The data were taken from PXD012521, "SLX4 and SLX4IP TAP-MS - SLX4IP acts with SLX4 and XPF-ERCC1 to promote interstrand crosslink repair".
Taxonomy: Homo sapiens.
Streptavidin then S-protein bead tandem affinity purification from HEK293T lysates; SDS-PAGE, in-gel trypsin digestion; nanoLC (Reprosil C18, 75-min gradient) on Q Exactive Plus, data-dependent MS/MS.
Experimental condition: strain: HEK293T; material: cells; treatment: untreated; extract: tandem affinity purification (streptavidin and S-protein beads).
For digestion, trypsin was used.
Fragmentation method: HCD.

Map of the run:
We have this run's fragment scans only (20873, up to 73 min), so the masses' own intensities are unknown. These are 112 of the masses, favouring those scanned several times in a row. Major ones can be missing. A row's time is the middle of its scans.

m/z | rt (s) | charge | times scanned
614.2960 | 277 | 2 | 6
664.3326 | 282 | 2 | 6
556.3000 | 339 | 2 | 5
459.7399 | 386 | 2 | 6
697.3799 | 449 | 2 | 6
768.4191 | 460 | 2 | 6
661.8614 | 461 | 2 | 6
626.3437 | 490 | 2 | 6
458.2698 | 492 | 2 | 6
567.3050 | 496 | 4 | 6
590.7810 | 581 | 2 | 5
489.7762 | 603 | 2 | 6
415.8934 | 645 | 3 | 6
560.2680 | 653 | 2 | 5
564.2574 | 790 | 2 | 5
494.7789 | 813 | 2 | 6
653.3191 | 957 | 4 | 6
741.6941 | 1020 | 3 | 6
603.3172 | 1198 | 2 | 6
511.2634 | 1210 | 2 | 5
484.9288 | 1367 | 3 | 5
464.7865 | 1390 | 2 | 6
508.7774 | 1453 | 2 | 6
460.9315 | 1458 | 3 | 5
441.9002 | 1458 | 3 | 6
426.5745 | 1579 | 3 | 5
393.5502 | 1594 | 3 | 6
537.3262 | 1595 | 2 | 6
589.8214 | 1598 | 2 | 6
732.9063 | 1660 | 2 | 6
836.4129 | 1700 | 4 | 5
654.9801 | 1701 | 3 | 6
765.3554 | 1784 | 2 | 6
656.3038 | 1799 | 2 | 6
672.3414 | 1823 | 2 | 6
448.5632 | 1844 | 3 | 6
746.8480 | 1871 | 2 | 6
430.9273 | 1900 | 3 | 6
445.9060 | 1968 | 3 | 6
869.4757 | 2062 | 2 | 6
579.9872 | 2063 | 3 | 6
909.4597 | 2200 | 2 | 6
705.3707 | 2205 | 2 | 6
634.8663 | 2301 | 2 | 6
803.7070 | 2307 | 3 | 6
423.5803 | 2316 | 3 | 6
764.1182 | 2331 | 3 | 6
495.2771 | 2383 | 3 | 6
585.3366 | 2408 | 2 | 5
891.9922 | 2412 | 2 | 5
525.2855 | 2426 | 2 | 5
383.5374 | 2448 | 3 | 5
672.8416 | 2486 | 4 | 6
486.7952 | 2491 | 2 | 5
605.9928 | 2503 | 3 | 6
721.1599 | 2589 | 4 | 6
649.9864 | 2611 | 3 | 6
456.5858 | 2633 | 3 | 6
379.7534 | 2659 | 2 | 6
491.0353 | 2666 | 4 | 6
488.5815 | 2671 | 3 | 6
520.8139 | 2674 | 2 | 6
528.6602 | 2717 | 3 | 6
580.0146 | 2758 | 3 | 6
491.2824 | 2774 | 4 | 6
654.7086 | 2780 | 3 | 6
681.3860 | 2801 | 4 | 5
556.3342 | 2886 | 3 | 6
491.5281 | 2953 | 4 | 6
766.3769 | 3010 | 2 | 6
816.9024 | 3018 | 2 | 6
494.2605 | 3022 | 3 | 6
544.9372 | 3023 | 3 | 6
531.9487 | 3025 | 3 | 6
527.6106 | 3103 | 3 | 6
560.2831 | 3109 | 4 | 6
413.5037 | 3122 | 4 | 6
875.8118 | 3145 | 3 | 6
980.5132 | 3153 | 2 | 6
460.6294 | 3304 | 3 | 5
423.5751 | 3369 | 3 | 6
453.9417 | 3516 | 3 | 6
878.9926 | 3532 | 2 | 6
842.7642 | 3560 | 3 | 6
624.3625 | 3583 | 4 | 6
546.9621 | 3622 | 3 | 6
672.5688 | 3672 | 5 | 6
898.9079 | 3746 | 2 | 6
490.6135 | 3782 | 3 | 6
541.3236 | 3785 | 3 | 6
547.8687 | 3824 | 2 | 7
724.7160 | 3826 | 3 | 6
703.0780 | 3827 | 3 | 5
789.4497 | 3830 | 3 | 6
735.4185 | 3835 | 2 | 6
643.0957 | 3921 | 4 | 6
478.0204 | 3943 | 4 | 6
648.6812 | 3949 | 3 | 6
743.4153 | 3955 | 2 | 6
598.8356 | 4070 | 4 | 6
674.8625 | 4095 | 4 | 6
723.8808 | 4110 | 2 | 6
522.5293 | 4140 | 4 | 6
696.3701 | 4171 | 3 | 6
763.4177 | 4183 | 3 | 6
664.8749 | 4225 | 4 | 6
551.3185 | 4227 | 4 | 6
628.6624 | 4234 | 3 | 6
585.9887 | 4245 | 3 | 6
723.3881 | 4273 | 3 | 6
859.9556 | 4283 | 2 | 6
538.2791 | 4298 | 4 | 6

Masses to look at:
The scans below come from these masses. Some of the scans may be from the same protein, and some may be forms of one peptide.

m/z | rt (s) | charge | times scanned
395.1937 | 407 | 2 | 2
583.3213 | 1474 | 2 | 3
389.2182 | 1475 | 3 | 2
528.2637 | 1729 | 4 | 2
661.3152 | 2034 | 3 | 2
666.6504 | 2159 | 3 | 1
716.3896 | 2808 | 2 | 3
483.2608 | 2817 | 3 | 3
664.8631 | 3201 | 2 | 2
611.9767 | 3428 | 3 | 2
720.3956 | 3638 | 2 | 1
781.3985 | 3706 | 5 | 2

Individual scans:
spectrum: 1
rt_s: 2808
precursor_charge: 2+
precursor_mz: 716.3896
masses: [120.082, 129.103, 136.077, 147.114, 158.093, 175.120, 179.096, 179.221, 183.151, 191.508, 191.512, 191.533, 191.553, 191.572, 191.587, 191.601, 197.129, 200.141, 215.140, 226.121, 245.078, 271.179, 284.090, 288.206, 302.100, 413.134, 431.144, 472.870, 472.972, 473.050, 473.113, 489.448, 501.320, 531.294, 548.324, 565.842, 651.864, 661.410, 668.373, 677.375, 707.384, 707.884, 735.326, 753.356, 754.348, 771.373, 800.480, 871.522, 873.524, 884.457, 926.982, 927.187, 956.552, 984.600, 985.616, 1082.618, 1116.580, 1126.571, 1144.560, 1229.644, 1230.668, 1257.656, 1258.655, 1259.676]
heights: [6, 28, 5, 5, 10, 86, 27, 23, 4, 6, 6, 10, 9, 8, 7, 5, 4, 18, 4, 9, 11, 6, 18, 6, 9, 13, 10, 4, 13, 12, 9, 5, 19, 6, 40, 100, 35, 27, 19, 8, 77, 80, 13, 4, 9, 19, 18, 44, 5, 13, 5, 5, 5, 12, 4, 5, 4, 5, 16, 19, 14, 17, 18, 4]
Interpretation: EGDELARLPYLR, 99%
Protein: Serine/threonine-protein kinase PLK1 (PLK1, P53350)
Peak identities:
175.120	y1+
288.206	y2+
548.324	y4+
661.410	y5+
501.320	y8++
565.842	y9++
651.864	y11++
302.100	b3+
431.144	b4+
771.373	b7+
884.457	b8+
1257.656	b11+
158.093	y1-NH3+
271.179	y2-NH3+
531.294	y4-NH3+
800.480	y6-NH3+
871.522	y7-NH3+
984.600	y8-NH3+
284.090	b3-H2O+
413.134	b4-H2O+
753.356	b7-H2O+
754.348	b7-NH3+
1126.571	b10-H2O+
707.384	p-H2O++
245.078	DE internal
136.077	imm(Y)
707.884	p-H2O++ isotope
1258.655	b11+ isotope

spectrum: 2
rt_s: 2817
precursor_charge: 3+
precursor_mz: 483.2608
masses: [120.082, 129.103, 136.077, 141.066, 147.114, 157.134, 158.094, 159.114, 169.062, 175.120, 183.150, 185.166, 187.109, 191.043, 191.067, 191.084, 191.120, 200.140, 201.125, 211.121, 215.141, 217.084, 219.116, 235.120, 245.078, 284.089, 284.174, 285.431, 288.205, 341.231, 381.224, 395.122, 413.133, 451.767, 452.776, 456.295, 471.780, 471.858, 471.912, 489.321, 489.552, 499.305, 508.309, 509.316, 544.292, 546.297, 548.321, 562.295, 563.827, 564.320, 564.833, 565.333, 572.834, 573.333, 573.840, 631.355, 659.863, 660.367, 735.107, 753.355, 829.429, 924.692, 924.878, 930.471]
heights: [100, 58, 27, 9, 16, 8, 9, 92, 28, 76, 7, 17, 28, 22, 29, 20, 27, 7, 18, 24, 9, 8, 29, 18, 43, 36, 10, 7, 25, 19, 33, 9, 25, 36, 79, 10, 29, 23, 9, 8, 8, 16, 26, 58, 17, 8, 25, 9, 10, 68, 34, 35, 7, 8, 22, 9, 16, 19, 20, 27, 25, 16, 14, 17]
Against scan 1, this peptide measures about 16.00 Da heavier. The peaks in common include that scan's y1+ and y2+. Moved by the same mass, divided by the ion's charge: that scan's y4+ to 564.320, y8++ to 509.316, y9++ to 573.840, y11++ to 659.863.
Interpretation: EGDELARLP(+15.99)YLR, 70%
Protein: Serine/threonine-protein kinase PLK1 (PLK1, P53350), if the peptide is right
Peak identities:
175.120	y1+
288.205	y2+
564.320	y4+
452.776	y7++
509.316	y8++
573.840	y9++
631.355	y10++
659.863	y11++
158.094	y1-NH3+
660.367	y5-NH3+
564.833	y9-H2O++
565.333	y9-NH3++
169.062	b2-H2O+
284.089	b3-H2O+
413.133	b4-H2O+
753.355	b7-H2O+
341.231	LAR internal
136.077	imm(Y)

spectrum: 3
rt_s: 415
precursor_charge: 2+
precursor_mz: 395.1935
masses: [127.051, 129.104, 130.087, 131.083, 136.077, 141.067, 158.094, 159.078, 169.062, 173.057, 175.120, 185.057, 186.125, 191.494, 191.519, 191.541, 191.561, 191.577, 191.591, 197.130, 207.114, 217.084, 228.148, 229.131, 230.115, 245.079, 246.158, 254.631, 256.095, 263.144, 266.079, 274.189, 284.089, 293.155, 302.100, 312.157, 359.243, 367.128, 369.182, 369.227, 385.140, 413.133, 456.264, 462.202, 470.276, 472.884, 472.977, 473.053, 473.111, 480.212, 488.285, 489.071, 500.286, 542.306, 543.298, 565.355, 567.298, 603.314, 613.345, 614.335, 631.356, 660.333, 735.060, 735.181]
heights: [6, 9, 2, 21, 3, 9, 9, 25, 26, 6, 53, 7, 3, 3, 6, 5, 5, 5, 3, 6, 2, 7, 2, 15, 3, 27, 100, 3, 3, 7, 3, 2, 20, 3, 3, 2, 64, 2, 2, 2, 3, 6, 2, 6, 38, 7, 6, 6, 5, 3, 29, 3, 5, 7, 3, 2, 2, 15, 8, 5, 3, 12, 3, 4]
Interpretation: EGDELAR, 99%
Protein: Serine/threonine-protein kinase PLK1 (PLK1, P53350)
Peak identities:
175.120	y1+
246.158	y2+
359.243	y3+
488.285	y4+
603.314	y5+
660.333	y6+
302.100	b3+
158.094	y1-NH3+
228.148	y2-H2O+
229.131	y2-NH3+
470.276	y4-H2O+
293.155	y5-H2O++
169.062	b2-H2O+
284.089	b3-H2O+
413.133	b4-H2O+
159.078	a2+
173.057	GD internal
217.084	DE-CO internal
245.079	DE internal

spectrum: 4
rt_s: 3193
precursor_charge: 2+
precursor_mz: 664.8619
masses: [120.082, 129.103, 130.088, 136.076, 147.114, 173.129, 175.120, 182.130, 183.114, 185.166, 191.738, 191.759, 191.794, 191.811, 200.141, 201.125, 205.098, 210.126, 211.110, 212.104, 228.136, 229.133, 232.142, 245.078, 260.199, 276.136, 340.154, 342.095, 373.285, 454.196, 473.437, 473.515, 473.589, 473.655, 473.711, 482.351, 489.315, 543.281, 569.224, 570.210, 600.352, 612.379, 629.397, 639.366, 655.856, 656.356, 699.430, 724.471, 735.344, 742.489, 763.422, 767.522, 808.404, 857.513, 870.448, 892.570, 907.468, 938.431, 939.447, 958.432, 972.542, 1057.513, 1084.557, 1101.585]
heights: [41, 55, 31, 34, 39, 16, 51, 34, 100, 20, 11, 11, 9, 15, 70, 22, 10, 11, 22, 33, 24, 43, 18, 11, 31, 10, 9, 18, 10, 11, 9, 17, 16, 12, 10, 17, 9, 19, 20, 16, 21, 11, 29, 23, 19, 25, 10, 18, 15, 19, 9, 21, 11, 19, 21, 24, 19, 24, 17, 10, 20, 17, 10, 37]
Interpretation: QVEDDIQQLLK, 99%
Protein: 26S proteasome regulatory subunit 7 (PSMC2, P35998)
Peak identities:
147.114	y1+
260.199	y2+
373.285	y3+
629.397	y5+
742.489	y6+
857.513	y7+
972.542	y8+
1101.585	y9+
228.136	b2+
129.103	y1-H2O+
130.088	y1-NH3+
612.379	y5-NH3+
1084.557	y9-NH3+
210.126	b2-H2O+
211.110	b2-NH3+
340.154	b3-NH3+
454.196	b4-H2O+
569.224	b5-H2O+
570.210	b5-NH3+
938.431	b8-H2O+
200.141	a2+
655.856	p-H2O++
656.356	p-H2O++ isotope

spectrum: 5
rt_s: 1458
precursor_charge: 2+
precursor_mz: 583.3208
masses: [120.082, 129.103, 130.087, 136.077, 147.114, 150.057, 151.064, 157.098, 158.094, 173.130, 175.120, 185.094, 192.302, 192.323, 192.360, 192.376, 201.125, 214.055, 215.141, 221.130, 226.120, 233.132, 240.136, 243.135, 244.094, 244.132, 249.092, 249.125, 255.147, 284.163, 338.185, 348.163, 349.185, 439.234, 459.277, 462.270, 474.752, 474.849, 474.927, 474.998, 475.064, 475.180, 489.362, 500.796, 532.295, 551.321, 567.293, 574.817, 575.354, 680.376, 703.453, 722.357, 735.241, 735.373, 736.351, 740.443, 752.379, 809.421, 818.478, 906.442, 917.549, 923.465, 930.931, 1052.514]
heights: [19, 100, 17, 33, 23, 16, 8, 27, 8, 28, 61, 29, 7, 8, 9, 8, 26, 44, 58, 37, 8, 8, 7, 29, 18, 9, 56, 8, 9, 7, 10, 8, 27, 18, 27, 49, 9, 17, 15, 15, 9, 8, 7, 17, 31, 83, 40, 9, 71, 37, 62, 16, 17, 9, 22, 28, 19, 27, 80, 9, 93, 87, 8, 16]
Interpretation: TM(+15.99)VDKLLSSR, 99%
Protein: Serine/threonine-protein kinase PLK1 (PLK1, P53350)
Peak identities:
175.120	y1+
349.185	y3+
462.270	y4+
575.354	y5+
703.453	y6+
818.478	y7+
917.549	y8+
459.277	y8++
249.092	b2+
348.163	b3+
158.094	y1-NH3+
185.094	b2-CH4SO+
284.163	b3-CH4SO+
551.321	p-CH4SO++

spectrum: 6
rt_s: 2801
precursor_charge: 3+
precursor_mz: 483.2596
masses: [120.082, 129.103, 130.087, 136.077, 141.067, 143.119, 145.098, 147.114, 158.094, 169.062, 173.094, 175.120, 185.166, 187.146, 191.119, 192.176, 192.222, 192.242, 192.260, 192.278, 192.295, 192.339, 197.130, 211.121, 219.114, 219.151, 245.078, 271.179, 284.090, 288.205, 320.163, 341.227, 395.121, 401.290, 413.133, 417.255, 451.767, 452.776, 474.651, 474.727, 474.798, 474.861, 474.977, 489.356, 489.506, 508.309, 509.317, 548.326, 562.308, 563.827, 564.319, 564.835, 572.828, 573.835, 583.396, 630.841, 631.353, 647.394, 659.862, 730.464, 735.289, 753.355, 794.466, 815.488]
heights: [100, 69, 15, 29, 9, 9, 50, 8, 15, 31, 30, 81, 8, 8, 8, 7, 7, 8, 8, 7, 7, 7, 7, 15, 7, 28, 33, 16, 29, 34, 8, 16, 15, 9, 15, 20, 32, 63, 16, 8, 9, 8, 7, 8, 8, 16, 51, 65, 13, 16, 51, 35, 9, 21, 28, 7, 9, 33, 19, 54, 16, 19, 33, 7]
Against scan 1, the neutral mass is about 15.99 Da heavier. Recurring here: that scan's y1+ and y2+. Moved by the same mass, divided by the ion's charge: scan 1's y4+ to 564.319, y8++ to 509.317, y9++ to 573.835, y11++ to 659.862.
Interpretation: EGDELARLP(+15.99)YLR, 70%
Protein: Serine/threonine-protein kinase PLK1 (PLK1, P53350), if the peptide is right
Peak identities:
175.120	y1+
288.205	y2+
564.319	y4+
417.255	y6++
452.776	y7++
509.317	y8++
573.835	y9++
631.353	y10++
659.862	y11++
158.094	y1-NH3+
271.179	y2-NH3+
564.835	y9-H2O++
169.062	b2-H2O+
284.090	b3-H2O+
413.133	b4-H2O+
753.355	b7-H2O+
136.077	imm(Y)

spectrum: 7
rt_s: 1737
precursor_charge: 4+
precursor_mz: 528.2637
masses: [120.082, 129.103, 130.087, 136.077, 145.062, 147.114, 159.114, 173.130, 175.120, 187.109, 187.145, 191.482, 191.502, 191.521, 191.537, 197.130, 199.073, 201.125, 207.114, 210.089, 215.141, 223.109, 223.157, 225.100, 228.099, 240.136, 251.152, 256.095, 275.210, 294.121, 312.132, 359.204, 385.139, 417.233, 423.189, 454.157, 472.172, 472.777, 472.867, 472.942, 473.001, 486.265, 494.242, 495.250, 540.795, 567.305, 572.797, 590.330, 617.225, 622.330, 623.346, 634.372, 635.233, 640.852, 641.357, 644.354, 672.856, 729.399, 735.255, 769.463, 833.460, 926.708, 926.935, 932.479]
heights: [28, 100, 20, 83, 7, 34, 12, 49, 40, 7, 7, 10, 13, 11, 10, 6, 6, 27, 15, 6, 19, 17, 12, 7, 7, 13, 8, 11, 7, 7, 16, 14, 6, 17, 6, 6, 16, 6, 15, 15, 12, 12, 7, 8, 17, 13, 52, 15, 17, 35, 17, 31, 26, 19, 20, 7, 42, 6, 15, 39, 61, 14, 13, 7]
Interpretation: DGTESYLTVSSHPNSLM(+15.99)KK, 90%
Protein: Serine/threonine-protein kinase PLK1 (PLK1, P53350)
Peak identities:
147.114	y1+
275.210	y2+
833.460	y7+
417.233	y7++
572.797	y10++
622.330	y11++
672.856	y12++
729.399	y13++
129.103	y1-H2O+
130.087	y1-NH3+
769.463	y7-CH4SO+
540.795	y10-CH4SO++
590.330	y11-CH4SO++
640.852	y12-CH4SO++
256.095	b3-H2O+
385.139	b4-H2O+
472.172	b5-H2O+
635.233	b6-H2O+
145.062	a2+
294.121	SSH-H2O internal
312.132	SSH internal
136.077	imm(Y)
641.357	y12-CH4SO++ isotope

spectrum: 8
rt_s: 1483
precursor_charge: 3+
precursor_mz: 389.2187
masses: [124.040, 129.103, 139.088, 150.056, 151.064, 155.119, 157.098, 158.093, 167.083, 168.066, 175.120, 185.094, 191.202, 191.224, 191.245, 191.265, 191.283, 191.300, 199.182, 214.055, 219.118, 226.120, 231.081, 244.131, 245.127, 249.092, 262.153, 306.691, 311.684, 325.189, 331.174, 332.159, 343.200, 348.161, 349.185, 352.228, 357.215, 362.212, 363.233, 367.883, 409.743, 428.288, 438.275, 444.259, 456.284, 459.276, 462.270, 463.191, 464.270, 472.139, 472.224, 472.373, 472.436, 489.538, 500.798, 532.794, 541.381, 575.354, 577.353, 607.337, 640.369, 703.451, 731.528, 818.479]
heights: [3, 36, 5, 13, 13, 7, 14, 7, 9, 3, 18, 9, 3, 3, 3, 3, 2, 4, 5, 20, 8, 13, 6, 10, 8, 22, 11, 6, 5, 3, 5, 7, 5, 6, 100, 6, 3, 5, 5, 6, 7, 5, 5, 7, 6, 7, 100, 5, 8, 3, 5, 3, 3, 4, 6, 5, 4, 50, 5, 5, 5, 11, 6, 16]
Same neutral mass as scan 5, at another charge and at about the same time. The peaks in common include that scan's b3+, y1+, y3+, y4+, y5+, y6+, y7+ and y8++.
Interpretation: TM(+15.99)VDKLLSSR, 99%
Protein: Serine/threonine-protein kinase PLK1 (PLK1, P53350)
Peak identities:
175.120	y1+
262.153	y2+
349.185	y3+
462.270	y4+
575.354	y5+
703.451	y6+
352.228	y6++
818.479	y7+
409.743	y7++
459.276	y8++
532.794	y9++
249.092	b2+
348.161	b3+
463.191	b4+
158.093	y1-NH3+
245.127	y2-NH3+
331.174	y3-H2O+
332.159	y3-NH3+
444.259	y4-H2O+
500.798	y9-CH4SO++
185.094	b2-CH4SO+
231.081	b2-H2O+
640.369	b6-CH4SO+
367.883	p-CH4SO+++
244.131	DK internal
343.200	VDK internal
357.215	DKL internal
456.284	VDKL internal

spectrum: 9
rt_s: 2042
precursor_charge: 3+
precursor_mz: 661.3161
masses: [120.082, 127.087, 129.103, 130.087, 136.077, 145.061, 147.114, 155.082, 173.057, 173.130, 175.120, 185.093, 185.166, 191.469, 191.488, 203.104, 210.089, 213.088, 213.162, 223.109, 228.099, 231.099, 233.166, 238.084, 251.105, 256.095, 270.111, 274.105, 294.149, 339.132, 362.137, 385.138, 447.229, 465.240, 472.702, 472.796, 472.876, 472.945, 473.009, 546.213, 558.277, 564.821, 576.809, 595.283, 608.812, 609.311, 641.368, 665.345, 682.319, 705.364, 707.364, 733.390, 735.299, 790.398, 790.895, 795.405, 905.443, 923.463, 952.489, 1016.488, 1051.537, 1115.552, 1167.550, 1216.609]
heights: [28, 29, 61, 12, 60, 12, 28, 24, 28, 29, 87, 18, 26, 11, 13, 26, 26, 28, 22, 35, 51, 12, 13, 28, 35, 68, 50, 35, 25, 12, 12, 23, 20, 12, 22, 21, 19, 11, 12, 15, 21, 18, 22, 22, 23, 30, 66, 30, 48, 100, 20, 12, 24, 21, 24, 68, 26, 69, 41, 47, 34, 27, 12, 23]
Compared with scan 7, the neutral mass is about 128.10 Da lighter. Shared peaks include scan 7's y1+. Shifted by that mass, divided by the ion's charge: scan 7's y7+ to 705.364 (y6+ here), y11++ to 558.277 (y10++ here), y12++ to 608.812 (y11++ here), y13++ to 665.345 (y12++ here).
Interpretation: DGTESYLTVSSHPNSLM(+15.99)K, 99%
Protein: Serine/threonine-protein kinase PLK1 (PLK1, P53350)
Peak identities:
147.114	y1+
294.149	y2+
705.364	y6+
1016.488	y9+
1115.552	y10+
558.277	y10++
1216.609	y11+
608.812	y11++
665.345	y12++
790.398	y14++
905.443	y16++
173.057	b2+
274.105	b3+
129.103	y1-H2O+
130.087	y1-NH3+
641.368	y6-CH4SO+
952.489	y9-CH4SO+
576.809	y11-CH4SO++
256.095	b3-H2O+
385.138	b4-H2O+
145.061	a2+
465.240	SYLT internal
136.077	imm(Y)
609.311	y11++ isotope
790.895	y14++ isotope
Likely interfering peptide: GPDGAQLSSAFDR, 2+, precursor 660.82. Ions: b2+ 155.082, y1+ 175.120, b3+ 270.111, y5+ 595.283, y6+ 682.319, y7+ 795.405, y8+ 923.463

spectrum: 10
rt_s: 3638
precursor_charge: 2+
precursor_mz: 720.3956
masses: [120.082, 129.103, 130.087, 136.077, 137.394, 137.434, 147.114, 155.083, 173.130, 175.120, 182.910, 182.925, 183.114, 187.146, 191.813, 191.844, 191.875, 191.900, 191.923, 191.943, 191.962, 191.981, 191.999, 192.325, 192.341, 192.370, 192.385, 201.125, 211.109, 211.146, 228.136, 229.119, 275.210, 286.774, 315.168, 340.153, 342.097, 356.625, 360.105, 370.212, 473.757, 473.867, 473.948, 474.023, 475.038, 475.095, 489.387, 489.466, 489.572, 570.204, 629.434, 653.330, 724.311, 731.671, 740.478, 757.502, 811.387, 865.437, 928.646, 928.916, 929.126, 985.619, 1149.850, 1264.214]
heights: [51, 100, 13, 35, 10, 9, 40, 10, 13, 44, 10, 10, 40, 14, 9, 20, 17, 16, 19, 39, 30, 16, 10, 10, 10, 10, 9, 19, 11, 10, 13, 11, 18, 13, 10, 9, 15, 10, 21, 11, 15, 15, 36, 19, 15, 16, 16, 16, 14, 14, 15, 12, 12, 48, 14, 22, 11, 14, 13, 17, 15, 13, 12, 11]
Interpretation: (-17.03)-QVEDDIQQLLKK, 99%
Protein: 26S proteasome regulatory subunit 7 (PSMC2, P35998)
Peak identities:
147.114	y1+
275.210	y2+
629.434	y5+
757.502	y6+
985.619	y8+
211.109	b2+
340.153	b3+
570.204	b5+
129.103	y1-H2O+
130.087	y1-NH3+
740.478	y6-NH3+
183.114	a2+

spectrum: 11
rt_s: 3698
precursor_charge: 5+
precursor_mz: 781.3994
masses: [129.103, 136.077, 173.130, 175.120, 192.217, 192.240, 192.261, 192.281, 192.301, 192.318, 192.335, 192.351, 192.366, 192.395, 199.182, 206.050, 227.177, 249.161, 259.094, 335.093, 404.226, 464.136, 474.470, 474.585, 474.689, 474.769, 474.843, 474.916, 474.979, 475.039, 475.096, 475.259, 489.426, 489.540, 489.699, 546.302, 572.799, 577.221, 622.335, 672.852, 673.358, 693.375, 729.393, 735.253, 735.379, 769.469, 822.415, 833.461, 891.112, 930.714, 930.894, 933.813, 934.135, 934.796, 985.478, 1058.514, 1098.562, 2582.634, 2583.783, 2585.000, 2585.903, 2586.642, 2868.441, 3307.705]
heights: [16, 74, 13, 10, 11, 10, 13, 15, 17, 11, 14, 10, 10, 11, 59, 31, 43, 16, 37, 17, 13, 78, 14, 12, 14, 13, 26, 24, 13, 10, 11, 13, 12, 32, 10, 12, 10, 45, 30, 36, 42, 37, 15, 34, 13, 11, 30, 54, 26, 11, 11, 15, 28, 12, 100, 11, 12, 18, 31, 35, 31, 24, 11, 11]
Interpretation: LILYNDGDSLQYIERDGTESYLTVSSHPNSLM(+15.99)KK, 35%
Protein: Serine/threonine-protein kinase PLK1 (PLK1, P53350), if the peptide is right
Peak identities:
833.461	y7+
572.799	y10++
622.335	y11++
672.852	y12++
729.393	y13++
891.112	y23+++
933.813	y24+++
227.177	b2+
129.103	y1-H2O+
199.182	a2+
136.077	imm(Y)
673.358	y12++ isotope

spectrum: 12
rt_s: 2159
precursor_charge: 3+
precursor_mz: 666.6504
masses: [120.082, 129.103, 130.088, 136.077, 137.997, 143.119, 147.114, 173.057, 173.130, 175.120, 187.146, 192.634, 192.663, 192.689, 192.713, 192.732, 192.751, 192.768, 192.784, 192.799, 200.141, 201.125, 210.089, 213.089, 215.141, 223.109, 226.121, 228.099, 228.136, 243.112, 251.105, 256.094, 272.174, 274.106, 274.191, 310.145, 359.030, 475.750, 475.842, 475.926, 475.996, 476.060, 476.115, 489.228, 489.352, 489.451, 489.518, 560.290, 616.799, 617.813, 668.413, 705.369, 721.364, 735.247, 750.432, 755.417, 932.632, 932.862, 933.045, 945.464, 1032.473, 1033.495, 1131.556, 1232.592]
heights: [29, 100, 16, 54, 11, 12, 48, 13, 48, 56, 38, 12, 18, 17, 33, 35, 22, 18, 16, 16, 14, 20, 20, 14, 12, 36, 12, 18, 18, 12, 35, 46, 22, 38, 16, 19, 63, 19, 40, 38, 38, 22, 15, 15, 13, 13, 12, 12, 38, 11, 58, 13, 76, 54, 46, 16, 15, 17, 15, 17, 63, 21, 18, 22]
Relative to scan 9, this peptide measures about 16.00 Da heavier. Shared peaks include scan 9's b2+, b3+ and y1+. Shifted by that mass: that scan's y2+ to 310.145, y6+ to 721.364, y9+ to 1032.473, y10+ to 1131.556, y11+ to 1232.592.
Interpretation: DGTESYLTVSSHPNSLM(+31.99)K, 90%
Protein: Serine/threonine-protein kinase PLK1 (PLK1, P53350)
Peak identities:
147.114	y1+
310.145	y2+
721.364	y6+
945.464	y8+
1032.473	y9+
1131.556	y10+
1232.592	y11+
616.799	y11++
173.057	b2+
274.106	b3+
129.103	y1-H2O+
130.088	y1-NH3+
256.094	b3-H2O+
136.077	imm(Y)

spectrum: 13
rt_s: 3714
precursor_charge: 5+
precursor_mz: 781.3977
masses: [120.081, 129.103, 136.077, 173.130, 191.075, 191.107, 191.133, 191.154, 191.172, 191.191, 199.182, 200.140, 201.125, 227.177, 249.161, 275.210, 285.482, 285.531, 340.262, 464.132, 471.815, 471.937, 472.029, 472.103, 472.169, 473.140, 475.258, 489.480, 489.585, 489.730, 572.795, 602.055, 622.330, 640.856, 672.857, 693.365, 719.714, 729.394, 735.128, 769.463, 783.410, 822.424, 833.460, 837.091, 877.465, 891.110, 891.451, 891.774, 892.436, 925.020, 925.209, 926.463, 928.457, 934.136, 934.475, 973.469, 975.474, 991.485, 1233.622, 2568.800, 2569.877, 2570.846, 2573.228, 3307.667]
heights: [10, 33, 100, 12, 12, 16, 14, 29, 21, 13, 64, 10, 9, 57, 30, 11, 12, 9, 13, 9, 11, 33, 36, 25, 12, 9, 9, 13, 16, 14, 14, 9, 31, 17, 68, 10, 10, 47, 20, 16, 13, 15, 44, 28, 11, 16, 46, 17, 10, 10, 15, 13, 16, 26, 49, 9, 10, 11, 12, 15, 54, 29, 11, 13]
Relative to scan 7, the neutral mass is about 1792.93 Da heavier. The peaks in common include scan 7's y2+, y7+, y10++, y11++, y12++ and y13++.
Interpretation: LILYNDGDSLQYIERDGTESYLTVSSHPNSLM(+15.99)KK, 90%
Protein: Serine/threonine-protein kinase PLK1 (PLK1, P53350)
Peak identities:
275.210	y2+
833.460	y7+
572.795	y10++
622.330	y11++
672.857	y12++
729.394	y13++
891.110	y23+++
227.177	b2+
340.262	b3+
991.485	b9+
129.103	y1-H2O+
769.463	y7-CH4SO+
640.856	y12-CH4SO++
973.469	b9-H2O+
199.182	a2+
136.077	imm(Y)
891.451	y23+++ isotope

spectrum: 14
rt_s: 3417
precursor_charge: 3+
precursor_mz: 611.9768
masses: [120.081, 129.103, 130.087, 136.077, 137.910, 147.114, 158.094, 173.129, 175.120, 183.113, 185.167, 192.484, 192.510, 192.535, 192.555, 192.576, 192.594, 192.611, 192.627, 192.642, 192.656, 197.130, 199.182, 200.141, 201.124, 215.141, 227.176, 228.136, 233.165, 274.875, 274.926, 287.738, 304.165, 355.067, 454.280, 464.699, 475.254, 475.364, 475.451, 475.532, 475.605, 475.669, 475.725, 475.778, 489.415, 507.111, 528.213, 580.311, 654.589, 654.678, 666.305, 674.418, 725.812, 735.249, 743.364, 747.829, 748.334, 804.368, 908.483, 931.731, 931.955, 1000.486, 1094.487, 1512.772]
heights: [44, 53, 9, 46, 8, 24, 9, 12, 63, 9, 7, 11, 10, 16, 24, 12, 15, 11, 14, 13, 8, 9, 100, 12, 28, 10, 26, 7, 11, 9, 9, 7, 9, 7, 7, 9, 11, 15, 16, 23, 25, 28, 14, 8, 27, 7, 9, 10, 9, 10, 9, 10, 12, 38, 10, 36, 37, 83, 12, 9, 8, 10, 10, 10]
Interpretation: LILYNDGDSLQYIER + a sodium ion in place of a proton (+21.982 Da) (site open), 90%
Protein: Serine/threonine-protein kinase PLK1 (PLK1, P53350)
Peak identities:
175.120	y1+
304.165	y2+
580.311	y4+
908.483	y7+
666.305	y11++
747.829	y12++
804.368	y13++
227.176	b2+
158.094	y1-NH3+
199.182	a2+
136.077	imm(Y)
748.334	y12++ isotope

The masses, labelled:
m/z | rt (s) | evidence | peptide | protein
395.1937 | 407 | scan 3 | EGDELAR | PLK1
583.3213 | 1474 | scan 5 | TM(+15.99)VDKLLSSR | PLK1
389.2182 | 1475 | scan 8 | TM(+15.99)VDKLLSSR | PLK1
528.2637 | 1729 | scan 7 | DGTESYLTVSSHPNSLM(+15.99)KK | PLK1
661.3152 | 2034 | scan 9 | DGTESYLTVSSHPNSLM(+15.99)K | PLK1
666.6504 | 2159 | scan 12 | DGTESYLTVSSHPNSLM(+31.99)K | PLK1
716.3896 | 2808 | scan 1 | EGDELARLPYLR | PLK1
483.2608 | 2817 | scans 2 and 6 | EGDELARLP(+15.99)YLR (uncertain) | PLK1, if the peptide is right
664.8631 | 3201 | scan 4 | QVEDDIQQLLK | PSMC2
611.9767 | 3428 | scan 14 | LILYNDGDSLQYIER with a sodium ion in place of a proton (+21.982 Da) (unlocalised) | PLK1
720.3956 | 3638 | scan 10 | (-17.03)-QVEDDIQQLLKK | PSMC2
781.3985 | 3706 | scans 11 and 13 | LILYNDGDSLQYIERDGTESYLTVSSHPNSLM(+15.99)KK | PLK1

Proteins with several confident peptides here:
- Scans 1, 3, 5, 7, 8, 9, 12, 13 and 14: 7 peptides of Serine/threonine-protein kinase PLK1 (PLK1, P53350). These scans cover residues 442-475, 501-512 and 585-594 of its 603 residues. Scans 2, 6 and 11 may belong here too.
- Scans 4 and 10: 2 peptides of 26S proteasome regulatory subunit 7 (PSMC2, P35998). These scans cover residues 47-58 of its 433 residues.